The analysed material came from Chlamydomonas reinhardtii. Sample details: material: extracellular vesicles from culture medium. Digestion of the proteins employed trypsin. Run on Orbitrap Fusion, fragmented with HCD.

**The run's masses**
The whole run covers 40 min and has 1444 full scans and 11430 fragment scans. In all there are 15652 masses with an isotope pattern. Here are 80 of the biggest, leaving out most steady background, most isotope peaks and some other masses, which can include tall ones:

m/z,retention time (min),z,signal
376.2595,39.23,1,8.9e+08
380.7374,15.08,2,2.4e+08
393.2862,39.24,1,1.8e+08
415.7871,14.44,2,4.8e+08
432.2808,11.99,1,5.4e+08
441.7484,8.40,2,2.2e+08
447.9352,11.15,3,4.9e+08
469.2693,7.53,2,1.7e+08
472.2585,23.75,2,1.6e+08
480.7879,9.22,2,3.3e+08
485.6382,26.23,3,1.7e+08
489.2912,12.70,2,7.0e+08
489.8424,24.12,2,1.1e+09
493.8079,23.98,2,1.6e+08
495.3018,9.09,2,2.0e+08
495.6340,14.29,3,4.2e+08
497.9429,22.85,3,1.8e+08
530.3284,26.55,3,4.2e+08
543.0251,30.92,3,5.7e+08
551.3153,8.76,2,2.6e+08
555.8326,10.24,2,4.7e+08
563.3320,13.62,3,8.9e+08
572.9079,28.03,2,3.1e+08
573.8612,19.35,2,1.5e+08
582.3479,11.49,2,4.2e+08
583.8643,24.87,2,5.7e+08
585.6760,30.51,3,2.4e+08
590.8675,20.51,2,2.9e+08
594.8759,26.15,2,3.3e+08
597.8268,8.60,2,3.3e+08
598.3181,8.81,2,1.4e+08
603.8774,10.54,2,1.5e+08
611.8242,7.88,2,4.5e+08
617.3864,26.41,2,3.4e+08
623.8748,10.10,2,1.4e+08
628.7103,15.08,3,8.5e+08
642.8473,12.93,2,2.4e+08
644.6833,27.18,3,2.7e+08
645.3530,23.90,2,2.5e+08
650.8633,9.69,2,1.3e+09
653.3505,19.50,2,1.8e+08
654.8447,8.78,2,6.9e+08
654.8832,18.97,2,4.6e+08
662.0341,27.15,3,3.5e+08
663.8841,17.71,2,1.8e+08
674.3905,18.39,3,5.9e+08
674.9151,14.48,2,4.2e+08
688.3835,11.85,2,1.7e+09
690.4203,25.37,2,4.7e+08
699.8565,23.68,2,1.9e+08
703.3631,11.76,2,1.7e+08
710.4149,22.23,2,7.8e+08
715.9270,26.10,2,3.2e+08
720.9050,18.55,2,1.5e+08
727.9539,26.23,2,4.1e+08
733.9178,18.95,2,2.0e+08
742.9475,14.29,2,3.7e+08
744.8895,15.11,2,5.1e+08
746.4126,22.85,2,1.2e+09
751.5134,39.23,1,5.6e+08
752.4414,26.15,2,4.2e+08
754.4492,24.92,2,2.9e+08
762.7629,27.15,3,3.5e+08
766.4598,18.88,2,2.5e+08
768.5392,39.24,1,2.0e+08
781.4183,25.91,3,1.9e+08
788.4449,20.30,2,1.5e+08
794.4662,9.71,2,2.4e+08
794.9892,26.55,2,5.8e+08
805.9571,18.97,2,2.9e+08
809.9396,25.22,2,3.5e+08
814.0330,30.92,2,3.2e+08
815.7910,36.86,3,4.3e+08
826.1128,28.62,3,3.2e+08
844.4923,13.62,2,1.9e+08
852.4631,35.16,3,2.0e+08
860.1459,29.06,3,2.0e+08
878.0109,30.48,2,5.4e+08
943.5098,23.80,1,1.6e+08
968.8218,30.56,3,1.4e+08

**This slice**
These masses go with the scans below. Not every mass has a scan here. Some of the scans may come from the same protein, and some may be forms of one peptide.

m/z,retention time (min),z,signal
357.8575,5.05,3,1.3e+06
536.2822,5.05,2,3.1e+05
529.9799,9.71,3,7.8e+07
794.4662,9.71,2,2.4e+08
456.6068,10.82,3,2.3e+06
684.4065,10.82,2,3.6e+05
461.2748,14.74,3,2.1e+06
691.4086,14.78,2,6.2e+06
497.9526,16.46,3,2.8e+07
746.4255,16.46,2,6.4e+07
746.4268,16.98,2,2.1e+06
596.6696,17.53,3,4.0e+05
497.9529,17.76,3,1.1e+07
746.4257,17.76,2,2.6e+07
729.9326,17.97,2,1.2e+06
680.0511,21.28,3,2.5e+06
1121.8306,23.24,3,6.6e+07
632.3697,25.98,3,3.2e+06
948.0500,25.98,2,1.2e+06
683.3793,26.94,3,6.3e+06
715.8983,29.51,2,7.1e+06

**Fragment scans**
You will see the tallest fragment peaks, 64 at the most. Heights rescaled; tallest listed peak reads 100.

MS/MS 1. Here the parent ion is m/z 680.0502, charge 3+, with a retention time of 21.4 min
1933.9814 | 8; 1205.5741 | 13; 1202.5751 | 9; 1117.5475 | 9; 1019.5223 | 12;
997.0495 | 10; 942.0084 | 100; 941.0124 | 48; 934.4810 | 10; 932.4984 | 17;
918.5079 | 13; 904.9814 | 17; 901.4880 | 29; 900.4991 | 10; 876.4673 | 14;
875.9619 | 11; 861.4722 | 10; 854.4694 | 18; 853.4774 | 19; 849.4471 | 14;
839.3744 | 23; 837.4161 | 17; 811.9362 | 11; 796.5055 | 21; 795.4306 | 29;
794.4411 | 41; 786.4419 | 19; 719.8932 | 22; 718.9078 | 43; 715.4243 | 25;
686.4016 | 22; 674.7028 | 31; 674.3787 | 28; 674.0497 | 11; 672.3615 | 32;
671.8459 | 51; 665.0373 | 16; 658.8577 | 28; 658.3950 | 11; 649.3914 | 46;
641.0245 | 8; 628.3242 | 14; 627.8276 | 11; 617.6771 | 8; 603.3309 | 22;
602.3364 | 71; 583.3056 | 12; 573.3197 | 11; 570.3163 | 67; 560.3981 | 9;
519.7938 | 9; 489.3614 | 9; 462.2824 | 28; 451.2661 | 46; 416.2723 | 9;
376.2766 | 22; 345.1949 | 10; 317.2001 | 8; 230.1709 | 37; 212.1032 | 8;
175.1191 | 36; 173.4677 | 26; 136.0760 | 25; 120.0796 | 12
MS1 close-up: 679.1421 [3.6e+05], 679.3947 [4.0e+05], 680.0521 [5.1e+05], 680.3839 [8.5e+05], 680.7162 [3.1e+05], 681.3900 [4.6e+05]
Annotated peaks:
m/z 136.0760: immonium Y
m/z 175.1191: y1
m/z 230.1709: intact tag
m/z 317.2001: b1
m/z 416.2723: b2
m/z 451.2661: y3
m/z 462.2824: y5 2+
m/z 602.3364: b4
m/z 674.0497: prec-H2O 3+
m/z 674.3787: prec-NH3 3+
m/z 715.4243: b5
m/z 718.9078: y10 2+
m/z 786.4419: b6
m/z 794.4411: b11 2+
m/z 811.9362: y12 2+
m/z 861.4722: y13 2+
m/z 875.9619: b12 2+
m/z 876.4673: b12 2+ 13C
m/z 900.4991: b7
m/z 932.4984: b13 2+
Candidates: {"[TMT6plex]-SVADLANTNK[TMT6plex]DYLR": "confident, 99%"}
Protein: Uncharacterized protein (CHLRE_09g392867v5, A0A2K3DCH9)

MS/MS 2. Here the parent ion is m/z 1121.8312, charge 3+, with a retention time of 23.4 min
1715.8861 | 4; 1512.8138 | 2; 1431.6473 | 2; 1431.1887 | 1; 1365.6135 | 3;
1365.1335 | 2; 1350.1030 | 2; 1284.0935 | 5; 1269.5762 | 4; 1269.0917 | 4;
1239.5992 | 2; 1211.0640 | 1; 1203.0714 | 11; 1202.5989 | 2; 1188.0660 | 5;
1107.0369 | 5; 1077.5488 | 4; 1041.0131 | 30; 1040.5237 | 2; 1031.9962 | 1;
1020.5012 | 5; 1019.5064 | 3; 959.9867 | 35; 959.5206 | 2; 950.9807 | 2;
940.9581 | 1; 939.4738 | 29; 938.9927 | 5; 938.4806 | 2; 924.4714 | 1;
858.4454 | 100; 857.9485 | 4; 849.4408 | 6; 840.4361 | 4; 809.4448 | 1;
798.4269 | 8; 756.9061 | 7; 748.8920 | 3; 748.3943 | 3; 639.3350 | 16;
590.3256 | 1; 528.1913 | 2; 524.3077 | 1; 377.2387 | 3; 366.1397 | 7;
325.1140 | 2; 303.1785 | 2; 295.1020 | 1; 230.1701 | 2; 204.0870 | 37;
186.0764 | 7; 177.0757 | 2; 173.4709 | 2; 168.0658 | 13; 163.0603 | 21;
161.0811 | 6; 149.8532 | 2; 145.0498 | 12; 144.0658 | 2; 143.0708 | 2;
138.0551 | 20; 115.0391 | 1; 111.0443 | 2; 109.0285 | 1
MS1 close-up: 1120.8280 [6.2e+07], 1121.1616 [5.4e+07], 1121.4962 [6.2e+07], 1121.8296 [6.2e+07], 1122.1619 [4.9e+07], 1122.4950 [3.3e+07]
Annotated peaks:
m/z 138.0551: ox HexNAc fragment
m/z 144.0658: ox HexNAc fragment
m/z 168.0658: ox HexNAc-2H2O
m/z 186.0764: ox HexNAc-H2O
m/z 204.0870: ox HexNAc
m/z 230.1701: intact tag
m/z 303.1785: y3
m/z 366.1397: ox HexHexNAc
m/z 377.2387: b1
m/z 524.3077: b2
m/z 528.1913: ox Hex2HexNAc
m/z 590.3256: y6
m/z 639.3350: b3
m/z 756.9061: Y0 2+
m/z 809.4448: b5
m/z 858.4454: Y1 2+
m/z 959.9867: Y2 2+
m/z 1041.0131: Y3 2+
m/z 1203.0714: Y5 2+
m/z 1512.8138: Y0
m/z 1715.8861: Y1
Candidates: {"[TMT6plex]-FFDGLNTSVAGR carrying about 1851 Da of N-glycan of unsettled composition": "fairly confident, 90%"}
Protein: Uncharacterized protein (CHLRE_09g392867v5, A0A2K3DCH9)

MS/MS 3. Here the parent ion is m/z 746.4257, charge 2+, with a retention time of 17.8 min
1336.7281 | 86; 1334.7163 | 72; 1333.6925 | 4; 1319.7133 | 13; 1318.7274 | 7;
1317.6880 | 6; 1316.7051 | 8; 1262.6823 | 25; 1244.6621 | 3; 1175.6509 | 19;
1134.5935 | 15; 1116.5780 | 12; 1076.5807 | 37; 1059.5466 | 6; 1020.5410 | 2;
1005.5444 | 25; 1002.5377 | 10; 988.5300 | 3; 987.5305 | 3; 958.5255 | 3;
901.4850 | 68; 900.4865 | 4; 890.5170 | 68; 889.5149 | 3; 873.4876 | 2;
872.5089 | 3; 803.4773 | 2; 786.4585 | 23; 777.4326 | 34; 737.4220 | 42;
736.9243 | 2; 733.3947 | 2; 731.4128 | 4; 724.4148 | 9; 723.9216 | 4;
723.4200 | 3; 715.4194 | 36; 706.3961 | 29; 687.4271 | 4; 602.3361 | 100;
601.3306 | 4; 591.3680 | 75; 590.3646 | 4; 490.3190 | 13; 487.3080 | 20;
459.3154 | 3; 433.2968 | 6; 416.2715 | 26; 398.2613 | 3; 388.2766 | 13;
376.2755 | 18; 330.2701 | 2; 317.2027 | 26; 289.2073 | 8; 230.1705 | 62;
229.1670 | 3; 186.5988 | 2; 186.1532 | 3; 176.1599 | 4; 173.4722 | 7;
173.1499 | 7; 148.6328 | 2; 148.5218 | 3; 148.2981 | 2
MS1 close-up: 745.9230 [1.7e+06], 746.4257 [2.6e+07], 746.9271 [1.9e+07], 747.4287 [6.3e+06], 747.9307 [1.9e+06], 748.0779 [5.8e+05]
Compared with scan 1, the neutral mass is about 546.29 Da lighter. The peaks in common include that scan's b1, b2, b4, b5 and b6.
Annotated peaks:
m/z 230.1705: intact tag
m/z 289.2073: a1
m/z 317.2027: b1
m/z 376.2755: y1
m/z 388.2766: a2
m/z 398.2613: b2-H2O
m/z 416.2715: b2
m/z 459.3154: a3
m/z 487.3080: b3
m/z 490.3190: y2
m/z 591.3680: y3
m/z 602.3361: b4
m/z 687.4271: a5
m/z 706.3961: y4
m/z 715.4194: b5
m/z 737.4220: prec-H2O 2+
m/z 777.4326: y5
m/z 786.4585: b6
m/z 872.5089: y6-H2O
m/z 873.4876: y6-NH3
m/z 890.5170: y6
m/z 901.4850: b7
m/z 987.5305: y7-H2O
m/z 988.5300: y7-H2O 13C
m/z 1002.5377: b8
m/z 1005.5444: y7
m/z 1059.5466: y8-NH3
m/z 1076.5807: y8
m/z 1116.5780: b9
m/z 1175.6509: y9
Candidates: {"[TMT6plex]-SVADLAN[Deamidated]TNK[TMT6plex]": "confident, 99%"}
Protein: Uncharacterized protein (CHLRE_09g392867v5, A0A2K3DCH9)

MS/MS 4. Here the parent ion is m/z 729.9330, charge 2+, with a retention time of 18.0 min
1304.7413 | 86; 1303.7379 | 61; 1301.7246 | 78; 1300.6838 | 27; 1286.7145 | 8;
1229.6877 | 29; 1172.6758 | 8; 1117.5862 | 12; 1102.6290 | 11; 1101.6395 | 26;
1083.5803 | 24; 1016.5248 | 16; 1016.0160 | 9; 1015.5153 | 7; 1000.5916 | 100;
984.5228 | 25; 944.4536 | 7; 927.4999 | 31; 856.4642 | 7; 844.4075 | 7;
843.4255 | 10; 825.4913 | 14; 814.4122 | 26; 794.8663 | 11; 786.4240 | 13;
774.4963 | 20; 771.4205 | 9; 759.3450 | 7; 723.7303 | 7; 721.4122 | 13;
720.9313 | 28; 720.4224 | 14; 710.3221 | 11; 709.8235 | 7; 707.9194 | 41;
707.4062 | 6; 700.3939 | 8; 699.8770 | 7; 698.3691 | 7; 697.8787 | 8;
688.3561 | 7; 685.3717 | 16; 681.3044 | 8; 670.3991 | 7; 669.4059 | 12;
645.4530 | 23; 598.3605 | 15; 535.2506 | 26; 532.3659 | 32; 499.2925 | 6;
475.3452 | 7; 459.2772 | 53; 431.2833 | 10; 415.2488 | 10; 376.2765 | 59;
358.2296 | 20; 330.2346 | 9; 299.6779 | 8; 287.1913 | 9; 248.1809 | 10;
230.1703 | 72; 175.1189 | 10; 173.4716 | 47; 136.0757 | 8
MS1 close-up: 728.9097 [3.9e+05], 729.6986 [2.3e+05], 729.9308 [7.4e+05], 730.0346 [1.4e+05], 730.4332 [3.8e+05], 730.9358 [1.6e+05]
Annotated peaks:
m/z 230.1703: intact tag
m/z 287.1913: b1
m/z 330.2346: a2
m/z 358.2296: b2
m/z 376.2765: y1
m/z 431.2833: a3
m/z 459.2772: b3
m/z 475.3452: y2
m/z 532.3659: y3
m/z 645.4530: y4
m/z 685.3717: b5
m/z 720.9313: prec-H2O 2+
m/z 721.4122: prec-NH3 2+
m/z 774.4963: y5
m/z 786.4240: a6
m/z 814.4122: b6
m/z 927.4999: b7
m/z 984.5228: b8
m/z 1000.5916: y7
m/z 1083.5803: b9
m/z 1101.6395: y8
m/z 1172.6758: y9
Candidates: {"[TMT6plex]-GATPEELGVK[TMT6plex]": "confident, 99%"}
Protein: ESCRT-II complex subunit VPS25 (CHLRE_02g076400v5, A8IA47)

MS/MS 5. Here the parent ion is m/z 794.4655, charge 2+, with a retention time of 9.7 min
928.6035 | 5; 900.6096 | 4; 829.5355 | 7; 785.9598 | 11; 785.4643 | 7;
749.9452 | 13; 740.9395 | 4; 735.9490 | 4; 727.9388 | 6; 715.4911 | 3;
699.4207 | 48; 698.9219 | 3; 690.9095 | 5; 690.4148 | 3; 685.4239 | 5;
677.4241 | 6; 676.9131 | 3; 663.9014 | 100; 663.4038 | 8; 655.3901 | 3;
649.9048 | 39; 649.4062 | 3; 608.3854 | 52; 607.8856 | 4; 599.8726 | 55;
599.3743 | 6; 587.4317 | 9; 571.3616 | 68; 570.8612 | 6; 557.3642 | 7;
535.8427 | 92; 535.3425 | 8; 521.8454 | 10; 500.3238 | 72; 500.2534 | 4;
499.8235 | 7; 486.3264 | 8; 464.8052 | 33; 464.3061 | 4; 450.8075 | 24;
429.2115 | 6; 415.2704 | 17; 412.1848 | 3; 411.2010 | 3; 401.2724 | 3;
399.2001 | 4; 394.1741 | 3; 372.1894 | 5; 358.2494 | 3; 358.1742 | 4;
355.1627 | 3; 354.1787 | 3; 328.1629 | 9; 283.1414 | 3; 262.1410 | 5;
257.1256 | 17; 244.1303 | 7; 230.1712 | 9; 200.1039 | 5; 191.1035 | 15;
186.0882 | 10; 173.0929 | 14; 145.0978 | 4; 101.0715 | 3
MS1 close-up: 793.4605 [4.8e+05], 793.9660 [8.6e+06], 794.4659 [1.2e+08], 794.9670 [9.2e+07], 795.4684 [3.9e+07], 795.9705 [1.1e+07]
Annotated peaks:
m/z 101.0715: immonium Q
m/z 173.0929: y2-H2O
m/z 186.0882: internal-GQ
m/z 191.1035: y2
m/z 200.1039: internal-QA
m/z 230.1712: intact tag
m/z 244.1303: y3-H2O
m/z 257.1256: internal-AGQ
m/z 262.1410: y3
m/z 328.1629: internal-AAGQ
m/z 358.1742: internal-GQAT
m/z 372.1894: y4-H2O
m/z 429.2115: y5-H2O
m/z 500.2534: y6-H2O
m/z 535.8427: b6 2+
m/z 571.3616: b7 2+
m/z 587.4317: b1
m/z 599.8726: b8 2+
m/z 655.3901: b9-NH3 2+
m/z 663.9014: b9 2+
m/z 690.4148: b10-H2O 2+
m/z 690.9095: b10-NH3 2+
m/z 699.4207: b10 2+
m/z 715.4911: b2
m/z 740.9395: b11-H2O 2+
m/z 749.9452: b11 2+
m/z 785.4643: prec-H2O 2+
m/z 785.9598: prec-NH3 2+
m/z 829.5355: b3
m/z 900.6096: a4
m/z 928.6035: b4
Candidates: {"[TMT6plex]-K[TMT6plex]QNVAAAGQATA": "confident, 99%"}
Protein: Uncharacterized protein (CHLRE_09g392867v5, A0A2K3DCH9)

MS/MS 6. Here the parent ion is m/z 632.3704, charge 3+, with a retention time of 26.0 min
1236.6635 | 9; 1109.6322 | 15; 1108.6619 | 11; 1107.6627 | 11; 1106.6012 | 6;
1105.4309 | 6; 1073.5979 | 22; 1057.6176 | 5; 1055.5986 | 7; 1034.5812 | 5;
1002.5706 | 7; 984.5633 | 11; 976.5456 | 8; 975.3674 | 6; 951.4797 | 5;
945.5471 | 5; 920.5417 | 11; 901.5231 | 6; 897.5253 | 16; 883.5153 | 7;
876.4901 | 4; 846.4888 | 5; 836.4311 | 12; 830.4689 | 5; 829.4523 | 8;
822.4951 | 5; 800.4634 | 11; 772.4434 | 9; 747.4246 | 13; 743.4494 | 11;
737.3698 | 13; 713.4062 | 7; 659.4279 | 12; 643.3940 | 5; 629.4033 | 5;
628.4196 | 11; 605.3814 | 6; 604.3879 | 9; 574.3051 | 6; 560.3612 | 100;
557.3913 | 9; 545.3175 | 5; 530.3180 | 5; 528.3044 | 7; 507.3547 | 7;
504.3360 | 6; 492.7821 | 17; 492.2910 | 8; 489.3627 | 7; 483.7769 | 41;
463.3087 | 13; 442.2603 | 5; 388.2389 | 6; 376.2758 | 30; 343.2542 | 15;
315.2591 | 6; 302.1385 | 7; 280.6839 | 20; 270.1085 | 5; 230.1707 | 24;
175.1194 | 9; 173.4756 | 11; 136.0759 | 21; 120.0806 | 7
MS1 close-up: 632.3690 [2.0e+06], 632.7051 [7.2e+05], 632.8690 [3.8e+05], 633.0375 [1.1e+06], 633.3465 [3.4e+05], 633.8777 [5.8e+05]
Annotated peaks:
m/z 136.0759: immonium Y
m/z 230.1707: intact tag
m/z 280.6839: y3 2+
m/z 315.2591: a1
m/z 343.2542: b1
m/z 376.2758: y1
m/z 463.3087: y2
m/z 557.3913: b3
m/z 560.3612: y3
m/z 628.4196: b4
m/z 659.4279: y4
m/z 743.4494: b5
m/z 800.4634: b6
m/z 822.4951: y5
m/z 876.4901: y6-NH3
m/z 883.5153: b7-H2O
m/z 901.5231: b7
m/z 984.5633: b8-H2O
m/z 1002.5706: b8
m/z 1055.5986: b9-H2O
m/z 1073.5979: b9
m/z 1236.6635: b10
Candidates: {"[TMT6plex]-LTLADGTTAYVPSK[TMT6plex]": "confident, 99%"}
Protein: Uncharacterized protein (CHLRE_09g392867v5, A0A2K3DCH9)

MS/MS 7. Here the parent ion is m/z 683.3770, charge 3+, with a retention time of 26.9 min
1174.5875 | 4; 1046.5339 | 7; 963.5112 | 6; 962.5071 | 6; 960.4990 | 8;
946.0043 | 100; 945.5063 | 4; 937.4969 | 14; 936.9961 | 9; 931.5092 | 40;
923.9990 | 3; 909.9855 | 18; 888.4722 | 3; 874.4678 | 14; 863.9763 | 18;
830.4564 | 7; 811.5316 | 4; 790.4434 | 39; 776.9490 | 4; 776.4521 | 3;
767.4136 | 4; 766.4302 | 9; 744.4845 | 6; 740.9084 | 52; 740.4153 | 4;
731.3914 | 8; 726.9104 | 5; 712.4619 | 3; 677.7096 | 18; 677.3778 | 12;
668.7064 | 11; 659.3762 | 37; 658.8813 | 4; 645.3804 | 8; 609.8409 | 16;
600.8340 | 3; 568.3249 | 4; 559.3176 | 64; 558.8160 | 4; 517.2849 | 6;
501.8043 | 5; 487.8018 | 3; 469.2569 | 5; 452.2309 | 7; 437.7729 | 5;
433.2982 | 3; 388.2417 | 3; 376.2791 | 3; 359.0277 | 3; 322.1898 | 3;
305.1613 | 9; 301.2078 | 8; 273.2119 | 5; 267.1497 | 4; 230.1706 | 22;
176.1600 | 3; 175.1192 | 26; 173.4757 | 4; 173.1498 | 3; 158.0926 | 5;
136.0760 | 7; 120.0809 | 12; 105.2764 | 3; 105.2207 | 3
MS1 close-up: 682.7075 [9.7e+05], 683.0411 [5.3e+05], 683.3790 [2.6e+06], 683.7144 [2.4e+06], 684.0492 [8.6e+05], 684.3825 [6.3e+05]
Annotated peaks:
m/z 120.0809: immonium F
m/z 136.0760: immonium Y
m/z 158.0926: y1-NH3
m/z 175.1192: y1
m/z 230.1706: intact tag
m/z 273.2119: a1
m/z 301.2078: b1
m/z 305.1613: y2-NH3
m/z 322.1898: y2
m/z 388.2417: b2
m/z 437.7729: b4 2+
m/z 452.2309: y3-NH3
m/z 469.2569: y3
m/z 501.8043: b5 2+
m/z 517.2849: b3
m/z 559.3176: b6 2+
m/z 568.3249: y4
m/z 600.8340: b7-H2O 2+
m/z 609.8409: b7 2+
m/z 659.3762: b8 2+
m/z 677.3778: prec-H2O 3+
m/z 677.7096: prec-NH3 3+
m/z 731.3914: y5
m/z 740.9084: b9 2+
m/z 766.4302: y10 2+
m/z 790.4434: b10 2+
m/z 830.4564: y6
m/z 863.9763: b11 2+
m/z 874.4678: y12 2+
m/z 931.5092: y7
m/z 1046.5339: y8
m/z 1174.5875: y9
Candidates: {"[TMT6plex]-ASEK[TMT6plex]QDTVYVFFR": "confident, 99%"}
Protein: Uncharacterized protein (CHLRE_17g708750v5, A0A2K3CPG2)

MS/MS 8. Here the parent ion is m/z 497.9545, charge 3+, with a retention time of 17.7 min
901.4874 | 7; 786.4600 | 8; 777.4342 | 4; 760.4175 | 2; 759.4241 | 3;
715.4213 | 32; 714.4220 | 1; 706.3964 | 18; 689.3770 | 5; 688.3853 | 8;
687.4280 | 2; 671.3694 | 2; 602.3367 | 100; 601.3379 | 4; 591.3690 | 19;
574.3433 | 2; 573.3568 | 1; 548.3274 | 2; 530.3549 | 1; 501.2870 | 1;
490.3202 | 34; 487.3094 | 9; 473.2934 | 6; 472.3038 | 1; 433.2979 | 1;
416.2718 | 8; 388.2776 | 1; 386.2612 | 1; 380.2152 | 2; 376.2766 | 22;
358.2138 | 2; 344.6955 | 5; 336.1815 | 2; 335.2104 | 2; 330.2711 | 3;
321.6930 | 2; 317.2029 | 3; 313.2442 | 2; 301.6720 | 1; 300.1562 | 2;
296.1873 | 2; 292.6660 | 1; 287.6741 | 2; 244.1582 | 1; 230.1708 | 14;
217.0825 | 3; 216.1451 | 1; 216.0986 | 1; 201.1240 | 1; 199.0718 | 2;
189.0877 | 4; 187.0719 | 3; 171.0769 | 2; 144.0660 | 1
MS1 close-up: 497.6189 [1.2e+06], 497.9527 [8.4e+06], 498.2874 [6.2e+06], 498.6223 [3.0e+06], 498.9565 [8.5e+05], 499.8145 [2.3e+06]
Same neutral mass as scan 3, in a different charge state and at about the same time. The peaks in common include that scan's b5, b6, b7, y1, y2, y3, y4 and y5.
Annotated peaks:
m/z 187.0719: internal-AD
m/z 189.0877: internal-N[Deamidated]T-CO
m/z 199.0718: internal-N[Deamidated]T-H2O
m/z 216.0986: internal-TN
m/z 217.0825: internal-N[Deamidated]T
m/z 230.1708: intact tag
m/z 287.6741: y3-NH3 2+
m/z 296.1873: y3 2+
m/z 300.1562: internal-ADL
m/z 317.2029: b1
m/z 344.6955: y4-H2O 2+
m/z 376.2766: y1
m/z 380.2152: y5-H2O 2+
m/z 388.2776: a2
m/z 416.2718: b2
m/z 473.2934: y2-NH3
m/z 487.3094: b3
m/z 490.3202: y2
m/z 573.3568: y3-H2O
m/z 574.3433: y3-NH3
m/z 591.3690: y3
m/z 602.3367: b4
m/z 687.4280: a5
m/z 688.3853: y4-H2O
m/z 706.3964: y4
m/z 715.4213: b5
m/z 759.4241: y5-H2O
m/z 777.4342: y5
m/z 786.4600: b6
m/z 901.4874: b7
Candidates: {"[TMT6plex]-SVADLAN[Deamidated]TNK[TMT6plex]": "confident, 99%"}
Protein: Uncharacterized protein (CHLRE_09g392867v5, A0A2K3DCH9)

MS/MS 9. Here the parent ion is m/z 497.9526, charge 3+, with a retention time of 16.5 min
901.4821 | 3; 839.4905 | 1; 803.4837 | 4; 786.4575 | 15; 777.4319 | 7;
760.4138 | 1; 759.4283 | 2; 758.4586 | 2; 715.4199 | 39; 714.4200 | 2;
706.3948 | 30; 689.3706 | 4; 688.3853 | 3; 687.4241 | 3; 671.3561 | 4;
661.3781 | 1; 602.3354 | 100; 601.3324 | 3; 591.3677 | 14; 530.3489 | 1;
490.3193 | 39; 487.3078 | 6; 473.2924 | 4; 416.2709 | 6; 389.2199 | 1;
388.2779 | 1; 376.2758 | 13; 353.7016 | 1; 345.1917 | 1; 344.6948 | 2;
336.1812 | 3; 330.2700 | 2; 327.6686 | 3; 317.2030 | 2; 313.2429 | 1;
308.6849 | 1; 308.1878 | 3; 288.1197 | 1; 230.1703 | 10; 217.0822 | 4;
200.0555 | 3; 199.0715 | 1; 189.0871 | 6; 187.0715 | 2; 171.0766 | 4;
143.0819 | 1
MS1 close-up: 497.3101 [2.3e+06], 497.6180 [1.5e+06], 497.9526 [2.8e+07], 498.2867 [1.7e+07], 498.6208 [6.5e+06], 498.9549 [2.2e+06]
Same neutral mass as scan 3, in a different charge state. Recurring here: that scan's b5, b6, b7, y1, y2, y3, y4 and y5.
Annotated peaks:
m/z 187.0715: internal-AD
m/z 189.0871: internal-N[Deamidated]T-CO
m/z 199.0715: internal-N[Deamidated]T-H2O
m/z 217.0822: internal-N[Deamidated]T
m/z 230.1703: intact tag
m/z 288.1197: internal-AN[Deamidated]T
m/z 317.2030: b1
m/z 344.6948: y4-H2O 2+
m/z 345.1917: y4-NH3 2+
m/z 353.7016: y4 2+
m/z 376.2758: y1
m/z 388.2779: a2
m/z 389.2199: y5 2+
m/z 416.2709: b2
m/z 473.2924: y2-NH3
m/z 487.3078: b3
m/z 490.3193: y2
m/z 591.3677: y3
m/z 602.3354: b4
m/z 687.4241: a5
m/z 688.3853: y4-H2O
m/z 689.3706: y4-NH3
m/z 706.3948: y4
m/z 715.4199: b5
m/z 758.4586: a6
m/z 759.4283: y5-H2O
m/z 777.4319: y5
m/z 786.4575: b6
m/z 901.4821: b7
Candidates: {"[TMT6plex]-SVADLAN[Deamidated]TNK[TMT6plex]": "confident, 99%"}
Protein: Uncharacterized protein (CHLRE_09g392867v5, A0A2K3DCH9)

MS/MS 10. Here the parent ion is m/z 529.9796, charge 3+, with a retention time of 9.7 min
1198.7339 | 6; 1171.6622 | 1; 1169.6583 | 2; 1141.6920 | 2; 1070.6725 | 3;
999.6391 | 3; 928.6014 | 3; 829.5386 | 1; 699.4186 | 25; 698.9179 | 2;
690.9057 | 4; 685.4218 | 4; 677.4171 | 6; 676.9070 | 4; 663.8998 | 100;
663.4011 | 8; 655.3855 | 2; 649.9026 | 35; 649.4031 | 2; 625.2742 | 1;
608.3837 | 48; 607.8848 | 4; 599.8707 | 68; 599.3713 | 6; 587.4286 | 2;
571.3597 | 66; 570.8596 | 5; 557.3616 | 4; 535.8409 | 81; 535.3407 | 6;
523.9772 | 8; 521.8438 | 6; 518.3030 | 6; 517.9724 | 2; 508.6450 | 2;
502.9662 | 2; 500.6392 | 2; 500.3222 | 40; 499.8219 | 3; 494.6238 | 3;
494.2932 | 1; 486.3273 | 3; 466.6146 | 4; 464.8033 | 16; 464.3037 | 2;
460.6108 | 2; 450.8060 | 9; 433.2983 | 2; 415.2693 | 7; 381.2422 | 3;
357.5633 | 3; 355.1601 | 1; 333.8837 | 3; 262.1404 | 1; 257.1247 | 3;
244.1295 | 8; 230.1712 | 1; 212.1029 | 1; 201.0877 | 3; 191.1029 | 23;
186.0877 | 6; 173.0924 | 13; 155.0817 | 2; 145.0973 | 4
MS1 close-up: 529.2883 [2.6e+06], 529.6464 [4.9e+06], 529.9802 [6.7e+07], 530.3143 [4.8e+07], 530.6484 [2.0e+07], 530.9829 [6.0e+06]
Same neutral mass as scan 5, in a different charge state and at about the same time. Recurring here: scan 5's b4, b6 2+, b7 2+, b8 2+, b9 2+, b10 2+, y2 and y3.
Annotated peaks:
m/z 173.0924: y2-H2O
m/z 186.0877: internal-GQ
m/z 191.1029: y2
m/z 230.1712: intact tag
m/z 244.1295: y3-H2O
m/z 257.1247: internal-AGQ
m/z 262.1404: y3
m/z 415.2693: b3 2+
m/z 464.8033: b4 2+
m/z 500.3222: b5 2+
m/z 523.9772: prec-H2O 3+
m/z 535.8409: b6 2+
m/z 571.3597: b7 2+
m/z 587.4286: b1
m/z 599.8707: b8 2+
m/z 655.3855: b9-NH3 2+
m/z 663.8998: b9 2+
m/z 690.9057: b10-NH3 2+
m/z 699.4186: b10 2+
m/z 829.5386: b3
m/z 928.6014: b4
m/z 999.6391: b5
m/z 1070.6725: b6
m/z 1198.7339: b8
Candidates: {"[TMT6plex]-K[TMT6plex]QNVAAAGQATA": "confident, 99%"}
Protein: Uncharacterized protein (CHLRE_09g392867v5, A0A2K3DCH9)

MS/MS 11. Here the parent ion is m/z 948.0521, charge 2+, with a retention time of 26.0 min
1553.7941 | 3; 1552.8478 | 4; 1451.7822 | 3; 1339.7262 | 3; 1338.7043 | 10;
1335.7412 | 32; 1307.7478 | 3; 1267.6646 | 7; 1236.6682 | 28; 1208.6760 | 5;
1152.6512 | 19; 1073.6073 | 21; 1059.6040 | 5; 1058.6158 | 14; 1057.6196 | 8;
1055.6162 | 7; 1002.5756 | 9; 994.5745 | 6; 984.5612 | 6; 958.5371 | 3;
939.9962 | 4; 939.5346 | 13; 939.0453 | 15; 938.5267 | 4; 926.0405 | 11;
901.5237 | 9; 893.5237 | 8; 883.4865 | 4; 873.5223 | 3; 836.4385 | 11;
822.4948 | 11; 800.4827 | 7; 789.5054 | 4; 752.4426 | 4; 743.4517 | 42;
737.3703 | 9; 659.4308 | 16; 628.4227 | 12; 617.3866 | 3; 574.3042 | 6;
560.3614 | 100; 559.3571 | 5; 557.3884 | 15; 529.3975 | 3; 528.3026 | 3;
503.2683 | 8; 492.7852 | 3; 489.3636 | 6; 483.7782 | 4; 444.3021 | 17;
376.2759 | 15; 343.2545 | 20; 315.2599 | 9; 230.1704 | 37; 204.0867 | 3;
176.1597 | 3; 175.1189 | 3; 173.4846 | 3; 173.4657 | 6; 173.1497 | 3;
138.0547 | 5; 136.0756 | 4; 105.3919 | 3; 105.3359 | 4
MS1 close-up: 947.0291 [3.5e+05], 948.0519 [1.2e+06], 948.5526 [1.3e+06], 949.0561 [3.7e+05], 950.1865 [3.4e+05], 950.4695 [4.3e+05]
Same neutral mass as scan 6, at another charge and at about the same time. Shared peaks include that scan's b7, b8, b9, b10, y1, y3, y4 and y5.
Annotated peaks:
m/z 136.0756: immonium Y
m/z 230.1704: intact tag
m/z 315.2599: a1
m/z 343.2545: b1
m/z 376.2759: y1
m/z 444.3021: b2
m/z 529.3975: a3
m/z 557.3884: b3
m/z 560.3614: y3
m/z 628.4227: b4
m/z 659.4308: y4
m/z 743.4517: b5
m/z 800.4827: b6
m/z 822.4948: y5
m/z 873.5223: a7
m/z 893.5237: y6
m/z 901.5237: b7
m/z 939.0453: prec-H2O 2+
m/z 939.5346: prec-NH3 2+
m/z 984.5612: b8-H2O
m/z 994.5745: y7
m/z 1002.5756: b8
m/z 1073.6073: b9
m/z 1152.6512: y9
m/z 1208.6760: a10
m/z 1236.6682: b10
m/z 1267.6646: y10
m/z 1307.7478: a11
m/z 1335.7412: b11
m/z 1338.7043: y11
m/z 1451.7822: y12
m/z 1552.8478: y13
Candidates: {"[TMT6plex]-LTLADGTTAYVPSK[TMT6plex]": "confident, 99%"}
Protein: Uncharacterized protein (CHLRE_09g392867v5, A0A2K3DCH9)

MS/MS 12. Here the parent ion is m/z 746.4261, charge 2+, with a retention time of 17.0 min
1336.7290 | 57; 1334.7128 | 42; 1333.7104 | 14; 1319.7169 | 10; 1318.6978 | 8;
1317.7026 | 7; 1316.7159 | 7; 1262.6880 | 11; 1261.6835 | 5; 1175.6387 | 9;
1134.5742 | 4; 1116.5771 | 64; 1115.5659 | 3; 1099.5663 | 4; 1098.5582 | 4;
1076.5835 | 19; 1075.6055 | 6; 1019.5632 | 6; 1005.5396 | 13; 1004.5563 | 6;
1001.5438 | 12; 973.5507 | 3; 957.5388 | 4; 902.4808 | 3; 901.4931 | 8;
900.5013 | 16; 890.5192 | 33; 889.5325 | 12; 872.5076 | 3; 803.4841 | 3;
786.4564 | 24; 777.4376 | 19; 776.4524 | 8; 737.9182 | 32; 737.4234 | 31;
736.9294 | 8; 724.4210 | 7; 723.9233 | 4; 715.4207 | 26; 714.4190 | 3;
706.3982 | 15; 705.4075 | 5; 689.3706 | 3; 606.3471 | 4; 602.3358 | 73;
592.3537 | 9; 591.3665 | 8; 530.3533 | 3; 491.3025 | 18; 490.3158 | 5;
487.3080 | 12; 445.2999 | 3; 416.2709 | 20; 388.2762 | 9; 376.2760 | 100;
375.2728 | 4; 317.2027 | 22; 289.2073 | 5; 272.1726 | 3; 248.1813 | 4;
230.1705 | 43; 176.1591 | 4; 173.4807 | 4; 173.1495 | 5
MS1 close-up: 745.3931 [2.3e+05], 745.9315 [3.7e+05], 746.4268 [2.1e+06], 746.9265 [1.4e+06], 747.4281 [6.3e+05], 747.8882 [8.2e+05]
Same precursor as scan 3. A modification may sit on another residue here, which would move the fragments between the two sites. The peaks in common include that scan's b9, y1, y4, y5, y6, y7, y8 and y9.
Annotated peaks:
m/z 230.1705: intact tag
m/z 289.2073: a1
m/z 317.2027: b1
m/z 376.2760: y1
m/z 388.2762: a2
m/z 416.2709: b2
m/z 487.3080: b3
m/z 491.3025: y2
m/z 592.3537: y3
m/z 602.3358: b4
m/z 689.3706: y4-NH3
m/z 706.3982: y4
m/z 715.4207: b5
m/z 737.4234: prec-H2O 2+
m/z 737.9182: prec-NH3 2+
m/z 777.4376: y5
m/z 786.4564: b6
m/z 872.5076: y6-H2O
m/z 890.5192: y6
m/z 900.5013: b7
m/z 973.5507: a8
m/z 1001.5438: b8
m/z 1005.5396: y7
m/z 1076.5835: y8
m/z 1098.5582: b9-H2O
m/z 1099.5663: b9-H2O 13C
m/z 1116.5771: b9
m/z 1175.6387: y9
Candidates: {"[TMT6plex]-SVADLANTN[Deamidated]K[TMT6plex]": "confident, 99%"}
Protein: Uncharacterized protein (CHLRE_09g392867v5, A0A2K3DCH9)

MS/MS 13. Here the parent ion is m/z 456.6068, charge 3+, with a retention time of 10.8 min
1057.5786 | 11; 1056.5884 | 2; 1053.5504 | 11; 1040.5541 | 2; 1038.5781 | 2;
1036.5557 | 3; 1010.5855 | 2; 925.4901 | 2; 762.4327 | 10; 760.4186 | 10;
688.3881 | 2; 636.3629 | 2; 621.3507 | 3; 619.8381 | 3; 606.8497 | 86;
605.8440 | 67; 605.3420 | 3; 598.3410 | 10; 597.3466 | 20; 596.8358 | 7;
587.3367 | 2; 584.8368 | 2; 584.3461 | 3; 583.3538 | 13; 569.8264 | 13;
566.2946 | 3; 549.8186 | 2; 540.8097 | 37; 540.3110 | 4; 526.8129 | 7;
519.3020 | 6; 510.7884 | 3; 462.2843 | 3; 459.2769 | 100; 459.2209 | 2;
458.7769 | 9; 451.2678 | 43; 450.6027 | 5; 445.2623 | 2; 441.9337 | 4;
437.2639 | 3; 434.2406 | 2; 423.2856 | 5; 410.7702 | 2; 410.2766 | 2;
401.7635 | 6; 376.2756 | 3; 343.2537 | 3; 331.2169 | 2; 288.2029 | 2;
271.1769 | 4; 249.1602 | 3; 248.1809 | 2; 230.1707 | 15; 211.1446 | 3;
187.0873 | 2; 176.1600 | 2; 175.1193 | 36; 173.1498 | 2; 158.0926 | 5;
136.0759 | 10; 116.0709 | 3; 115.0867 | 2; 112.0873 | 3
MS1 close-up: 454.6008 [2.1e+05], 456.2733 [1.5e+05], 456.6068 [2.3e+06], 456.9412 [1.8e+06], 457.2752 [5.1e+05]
Compared with scan 1, this peptide measures about 670.33 Da lighter. Recurring here: that scan's y1, y3 and y5 2+. Shifted by that mass, divided by the ion's charge: scan 1's b11 2+ to 459.2769 (b4 2+ here), b12 2+ to 540.8097 (b5 2+ here), b13 2+ to 597.3466 (b6 2+ here).
Annotated peaks:
m/z 112.0873: immonium R-NH3
m/z 136.0759: immonium Y
m/z 158.0926: y1-NH3
m/z 175.1193: y1
m/z 230.1707: intact tag
m/z 271.1769: y2-NH3
m/z 288.2029: y2
m/z 331.2169: b1
m/z 401.7635: b3 2+
m/z 434.2406: y3-NH3
m/z 445.2623: b2
m/z 450.6027: prec-H2O 3+
m/z 451.2678: y3
m/z 459.2769: b4 2+
m/z 462.2843: y5 2+
m/z 510.7884: y6-NH3 2+
m/z 519.3020: y6 2+
m/z 540.8097: b5 2+
m/z 566.2946: y4
m/z 587.3367: internal-NK[TMT6plex]D
m/z 597.3466: b6 2+
Candidates: {"[TMT6plex]-TNK[TMT6plex]DYLR": "confident, 99%"}
Protein: Uncharacterized protein (CHLRE_09g392867v5, A0A2K3DCH9)

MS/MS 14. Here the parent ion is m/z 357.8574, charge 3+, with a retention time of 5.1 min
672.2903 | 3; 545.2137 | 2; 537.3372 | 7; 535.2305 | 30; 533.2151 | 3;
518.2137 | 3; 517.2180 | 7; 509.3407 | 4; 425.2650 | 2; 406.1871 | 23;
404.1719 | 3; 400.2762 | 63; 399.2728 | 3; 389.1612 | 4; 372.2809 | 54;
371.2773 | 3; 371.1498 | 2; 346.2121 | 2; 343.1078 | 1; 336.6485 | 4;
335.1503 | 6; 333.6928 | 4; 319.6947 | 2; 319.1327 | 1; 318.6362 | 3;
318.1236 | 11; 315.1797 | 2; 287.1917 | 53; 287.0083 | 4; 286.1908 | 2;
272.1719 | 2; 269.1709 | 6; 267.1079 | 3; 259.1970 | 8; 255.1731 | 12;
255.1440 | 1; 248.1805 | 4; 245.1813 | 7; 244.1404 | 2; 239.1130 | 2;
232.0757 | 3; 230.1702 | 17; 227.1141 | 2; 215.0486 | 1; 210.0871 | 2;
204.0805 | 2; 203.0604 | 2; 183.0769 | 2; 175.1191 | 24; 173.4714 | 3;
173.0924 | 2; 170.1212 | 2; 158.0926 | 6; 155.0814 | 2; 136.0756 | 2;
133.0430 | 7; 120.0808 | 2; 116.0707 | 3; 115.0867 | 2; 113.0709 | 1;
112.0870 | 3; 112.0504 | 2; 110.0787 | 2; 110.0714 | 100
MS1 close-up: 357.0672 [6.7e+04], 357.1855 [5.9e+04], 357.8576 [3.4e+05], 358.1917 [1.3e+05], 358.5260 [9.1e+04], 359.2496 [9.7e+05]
Annotated peaks:
m/z 110.0714: immonium H
m/z 112.0870: immonium R-NH3
m/z 133.0430: immonium C(cam)
m/z 158.0926: y1-NH3
m/z 175.1191: y1
m/z 204.0805: internal-AC[Carbamidomethyl]-CO
m/z 230.1702: intact tag
m/z 232.0757: internal-AC[Carbamidomethyl]
m/z 239.1130: internal-HE-CO
m/z 259.1970: a1
m/z 267.1079: internal-HE
m/z 269.1709: b3 2+
m/z 287.1917: b1
m/z 318.1236: y2-NH3
m/z 333.6928: b4 2+
m/z 335.1503: y2
m/z 336.6485: y5 2+
m/z 372.2809: a2
m/z 389.1612: y3-NH3
m/z 400.2762: b2
m/z 406.1871: y3
m/z 509.3407: a3
m/z 517.2180: y4-H2O
m/z 535.2305: y4
m/z 537.3372: b3
m/z 672.2903: y5
Candidates: {"[TMT6plex]-GLHEAC[Carbamidomethyl]R": "confident, 99%"}
Protein: 40S ribosomal protein S12 (CHLRE_04g214503v5, A8J9T0)

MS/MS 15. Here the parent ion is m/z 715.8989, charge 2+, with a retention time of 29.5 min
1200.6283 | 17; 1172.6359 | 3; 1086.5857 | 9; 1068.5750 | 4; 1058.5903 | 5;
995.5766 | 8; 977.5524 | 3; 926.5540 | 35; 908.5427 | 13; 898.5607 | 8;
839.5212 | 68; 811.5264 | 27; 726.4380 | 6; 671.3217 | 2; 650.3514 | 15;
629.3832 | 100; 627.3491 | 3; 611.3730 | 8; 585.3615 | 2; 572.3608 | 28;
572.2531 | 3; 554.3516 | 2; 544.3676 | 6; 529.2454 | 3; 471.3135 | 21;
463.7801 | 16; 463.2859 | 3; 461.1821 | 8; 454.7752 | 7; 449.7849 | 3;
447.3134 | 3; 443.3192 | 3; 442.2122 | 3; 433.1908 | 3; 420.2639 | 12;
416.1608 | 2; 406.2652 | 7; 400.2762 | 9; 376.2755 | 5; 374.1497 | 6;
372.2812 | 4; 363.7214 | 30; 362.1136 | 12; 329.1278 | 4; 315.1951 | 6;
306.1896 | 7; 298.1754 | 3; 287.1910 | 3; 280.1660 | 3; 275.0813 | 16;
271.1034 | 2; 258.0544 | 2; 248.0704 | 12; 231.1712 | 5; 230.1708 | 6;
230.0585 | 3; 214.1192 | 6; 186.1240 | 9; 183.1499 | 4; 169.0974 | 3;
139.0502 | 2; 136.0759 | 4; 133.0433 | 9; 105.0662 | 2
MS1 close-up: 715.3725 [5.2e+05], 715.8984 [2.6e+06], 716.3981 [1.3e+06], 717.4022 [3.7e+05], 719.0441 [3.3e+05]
Annotated peaks:
m/z 133.0433: immonium C(cam)
m/z 186.1240: internal-NV-CO
m/z 214.1192: internal-NV
m/z 230.0585: internal-SC[Carbamidomethyl]-H2O
m/z 230.1708: intact tag
m/z 231.1712: y2
m/z 248.0704: internal-SC[Carbamidomethyl]
m/z 275.0813: internal-C[Carbamidomethyl]N
m/z 280.1660: internal-PLS-H2O
m/z 287.1910: b1
m/z 298.1754: internal-PLS
m/z 362.1136: internal-SC[Carbamidomethyl]N
m/z 372.2812: a2
m/z 374.1497: internal-C[Carbamidomethyl]NV
m/z 400.2762: b2
m/z 443.3192: a3
m/z 461.1821: internal-SC[Carbamidomethyl]NV
m/z 471.3135: b3
m/z 544.3676: a4
m/z 554.3516: b4-H2O
m/z 572.2531: internal-PLSC[Carbamidomethyl]N
m/z 572.3608: b4
m/z 611.3730: b5-H2O
m/z 629.3832: b5
m/z 671.3217: internal-PLSC[Carbamidomethyl]NV
m/z 726.4380: b6
m/z 811.5264: a7
m/z 839.5212: b7
m/z 898.5607: a8
m/z 908.5427: b8-H2O
m/z 926.5540: b8
m/z 1058.5903: a9
m/z 1068.5750: b9-H2O
m/z 1086.5857: b9
m/z 1172.6359: a10
m/z 1200.6283: b10
Candidates: {"[TMT6plex]-GLATGPLSC[Carbamidomethyl]NVL": "confident, 99%"}
Protein: Uncharacterized protein (CHLRE_09g392867v5, A0A2K3DCH9)

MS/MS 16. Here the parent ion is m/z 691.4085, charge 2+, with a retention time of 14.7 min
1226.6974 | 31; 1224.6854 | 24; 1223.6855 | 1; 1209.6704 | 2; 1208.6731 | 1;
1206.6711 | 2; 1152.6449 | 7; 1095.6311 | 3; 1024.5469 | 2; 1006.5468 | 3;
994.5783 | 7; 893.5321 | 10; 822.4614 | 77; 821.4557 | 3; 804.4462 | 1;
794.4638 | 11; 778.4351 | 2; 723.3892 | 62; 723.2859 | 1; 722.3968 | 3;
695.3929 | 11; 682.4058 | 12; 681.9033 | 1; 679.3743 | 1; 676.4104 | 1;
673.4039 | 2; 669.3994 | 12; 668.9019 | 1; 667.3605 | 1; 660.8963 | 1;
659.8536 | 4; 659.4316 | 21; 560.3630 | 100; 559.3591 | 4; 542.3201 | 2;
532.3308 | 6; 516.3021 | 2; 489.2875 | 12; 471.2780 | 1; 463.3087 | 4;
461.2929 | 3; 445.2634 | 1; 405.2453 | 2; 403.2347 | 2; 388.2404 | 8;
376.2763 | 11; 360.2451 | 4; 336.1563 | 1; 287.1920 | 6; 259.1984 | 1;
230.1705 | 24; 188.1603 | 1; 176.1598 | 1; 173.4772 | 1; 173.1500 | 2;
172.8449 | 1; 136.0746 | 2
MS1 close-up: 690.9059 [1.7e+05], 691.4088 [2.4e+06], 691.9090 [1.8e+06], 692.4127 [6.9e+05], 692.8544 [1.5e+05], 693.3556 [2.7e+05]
Relative to scan 6, the neutral mass is about 513.29 Da lighter. The peaks in common include that scan's y1, y2, y3 and y4. Shifted by that mass: that scan's b7 to 388.2404 (b2 here), b8 to 489.2875 (b3 here), b10 to 723.3892 (b5 here).
Annotated peaks:
m/z 136.0746: immonium Y
m/z 230.1705: intact tag
m/z 259.1984: a1
m/z 287.1920: b1
m/z 336.1563: internal-TAY
m/z 360.2451: a2
m/z 376.2763: y1
m/z 388.2404: b2
m/z 403.2347: y5-NH3 2+
m/z 461.2929: a3
m/z 463.3087: y2
m/z 471.2780: b3-H2O
m/z 489.2875: b3
m/z 542.3201: b4-H2O
m/z 560.3630: y3
m/z 659.4316: y4
m/z 682.4058: prec-H2O 2+
m/z 695.3929: a5
m/z 723.3892: b5
m/z 794.4638: a6
m/z 804.4462: b6-H2O
m/z 822.4614: b6
m/z 893.5321: y6
m/z 994.5783: y7
m/z 1006.5468: b8
m/z 1095.6311: y8
Candidates: {"[TMT6plex]-GTTAYVPSK[TMT6plex]": "confident, 99%"}
Protein: Uncharacterized protein (CHLRE_09g392867v5, A0A2K3DCH9)

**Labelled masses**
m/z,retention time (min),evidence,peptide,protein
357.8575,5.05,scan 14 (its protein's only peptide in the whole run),[TMT6plex]-GLHEAC[Carbamidomethyl]R,40S ribosomal protein S12 (A8J9T0) (rests on one peptide)
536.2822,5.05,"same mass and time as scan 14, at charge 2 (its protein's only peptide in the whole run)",[TMT6plex]-GLHEAC[Carbamidomethyl]R,40S ribosomal protein S12 (A8J9T0) (rests on one peptide)
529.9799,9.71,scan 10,[TMT6plex]-K[TMT6plex]QNVAAAGQATA,Uncharacterized protein (A0A2K3DCH9)
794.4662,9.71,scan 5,[TMT6plex]-K[TMT6plex]QNVAAAGQATA,Uncharacterized protein (A0A2K3DCH9)
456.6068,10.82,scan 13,[TMT6plex]-TNK[TMT6plex]DYLR,Uncharacterized protein (A0A2K3DCH9)
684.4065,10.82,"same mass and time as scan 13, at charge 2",[TMT6plex]-TNK[TMT6plex]DYLR,Uncharacterized protein (A0A2K3DCH9)
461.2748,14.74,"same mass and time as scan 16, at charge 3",[TMT6plex]-GTTAYVPSK[TMT6plex],Uncharacterized protein (A0A2K3DCH9)
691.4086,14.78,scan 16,[TMT6plex]-GTTAYVPSK[TMT6plex],Uncharacterized protein (A0A2K3DCH9)
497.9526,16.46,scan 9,[TMT6plex]-SVADLAN[Deamidated]TNK[TMT6plex],Uncharacterized protein (A0A2K3DCH9)
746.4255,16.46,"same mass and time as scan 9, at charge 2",[TMT6plex]-SVADLAN[Deamidated]TNK[TMT6plex],Uncharacterized protein (A0A2K3DCH9)
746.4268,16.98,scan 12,[TMT6plex]-SVADLANTN[Deamidated]K[TMT6plex],Uncharacterized protein (A0A2K3DCH9)
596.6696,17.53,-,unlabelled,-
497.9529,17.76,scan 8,[TMT6plex]-SVADLAN[Deamidated]TNK[TMT6plex],Uncharacterized protein (A0A2K3DCH9)
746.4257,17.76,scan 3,[TMT6plex]-SVADLAN[Deamidated]TNK[TMT6plex],Uncharacterized protein (A0A2K3DCH9)
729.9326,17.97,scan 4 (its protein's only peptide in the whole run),[TMT6plex]-GATPEELGVK[TMT6plex],ESCRT-II complex subunit VPS25 (A8IA47) (rests on one peptide)
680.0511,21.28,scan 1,[TMT6plex]-SVADLANTNK[TMT6plex]DYLR,Uncharacterized protein (A0A2K3DCH9)
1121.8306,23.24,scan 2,"[TMT6plex]-FFDGLNTSVAGR with an N-glycan of about 1851 Da, composition not settled",Uncharacterized protein (A0A2K3DCH9)
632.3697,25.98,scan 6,[TMT6plex]-LTLADGTTAYVPSK[TMT6plex],Uncharacterized protein (A0A2K3DCH9)
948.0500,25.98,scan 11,[TMT6plex]-LTLADGTTAYVPSK[TMT6plex],Uncharacterized protein (A0A2K3DCH9)
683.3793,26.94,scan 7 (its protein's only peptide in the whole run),[TMT6plex]-ASEK[TMT6plex]QDTVYVFFR,Uncharacterized protein (A0A2K3CPG2) (rests on one peptide)
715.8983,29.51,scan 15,[TMT6plex]-GLATGPLSC[Carbamidomethyl]NVL,Uncharacterized protein (A0A2K3DCH9)

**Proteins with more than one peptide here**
- Scans 1, 2, 3, 5, 6, 8, 9, 10, 11, 12, 13, 15 and 16: 8 peptides of Uncharacterized protein (CHLRE_09g392867v5, A0A2K3DCH9). These scans cover residues 3846-3859, 4002-4013, 4084-4097, 4151-4162 and 4378-4389 of its 4389 residues.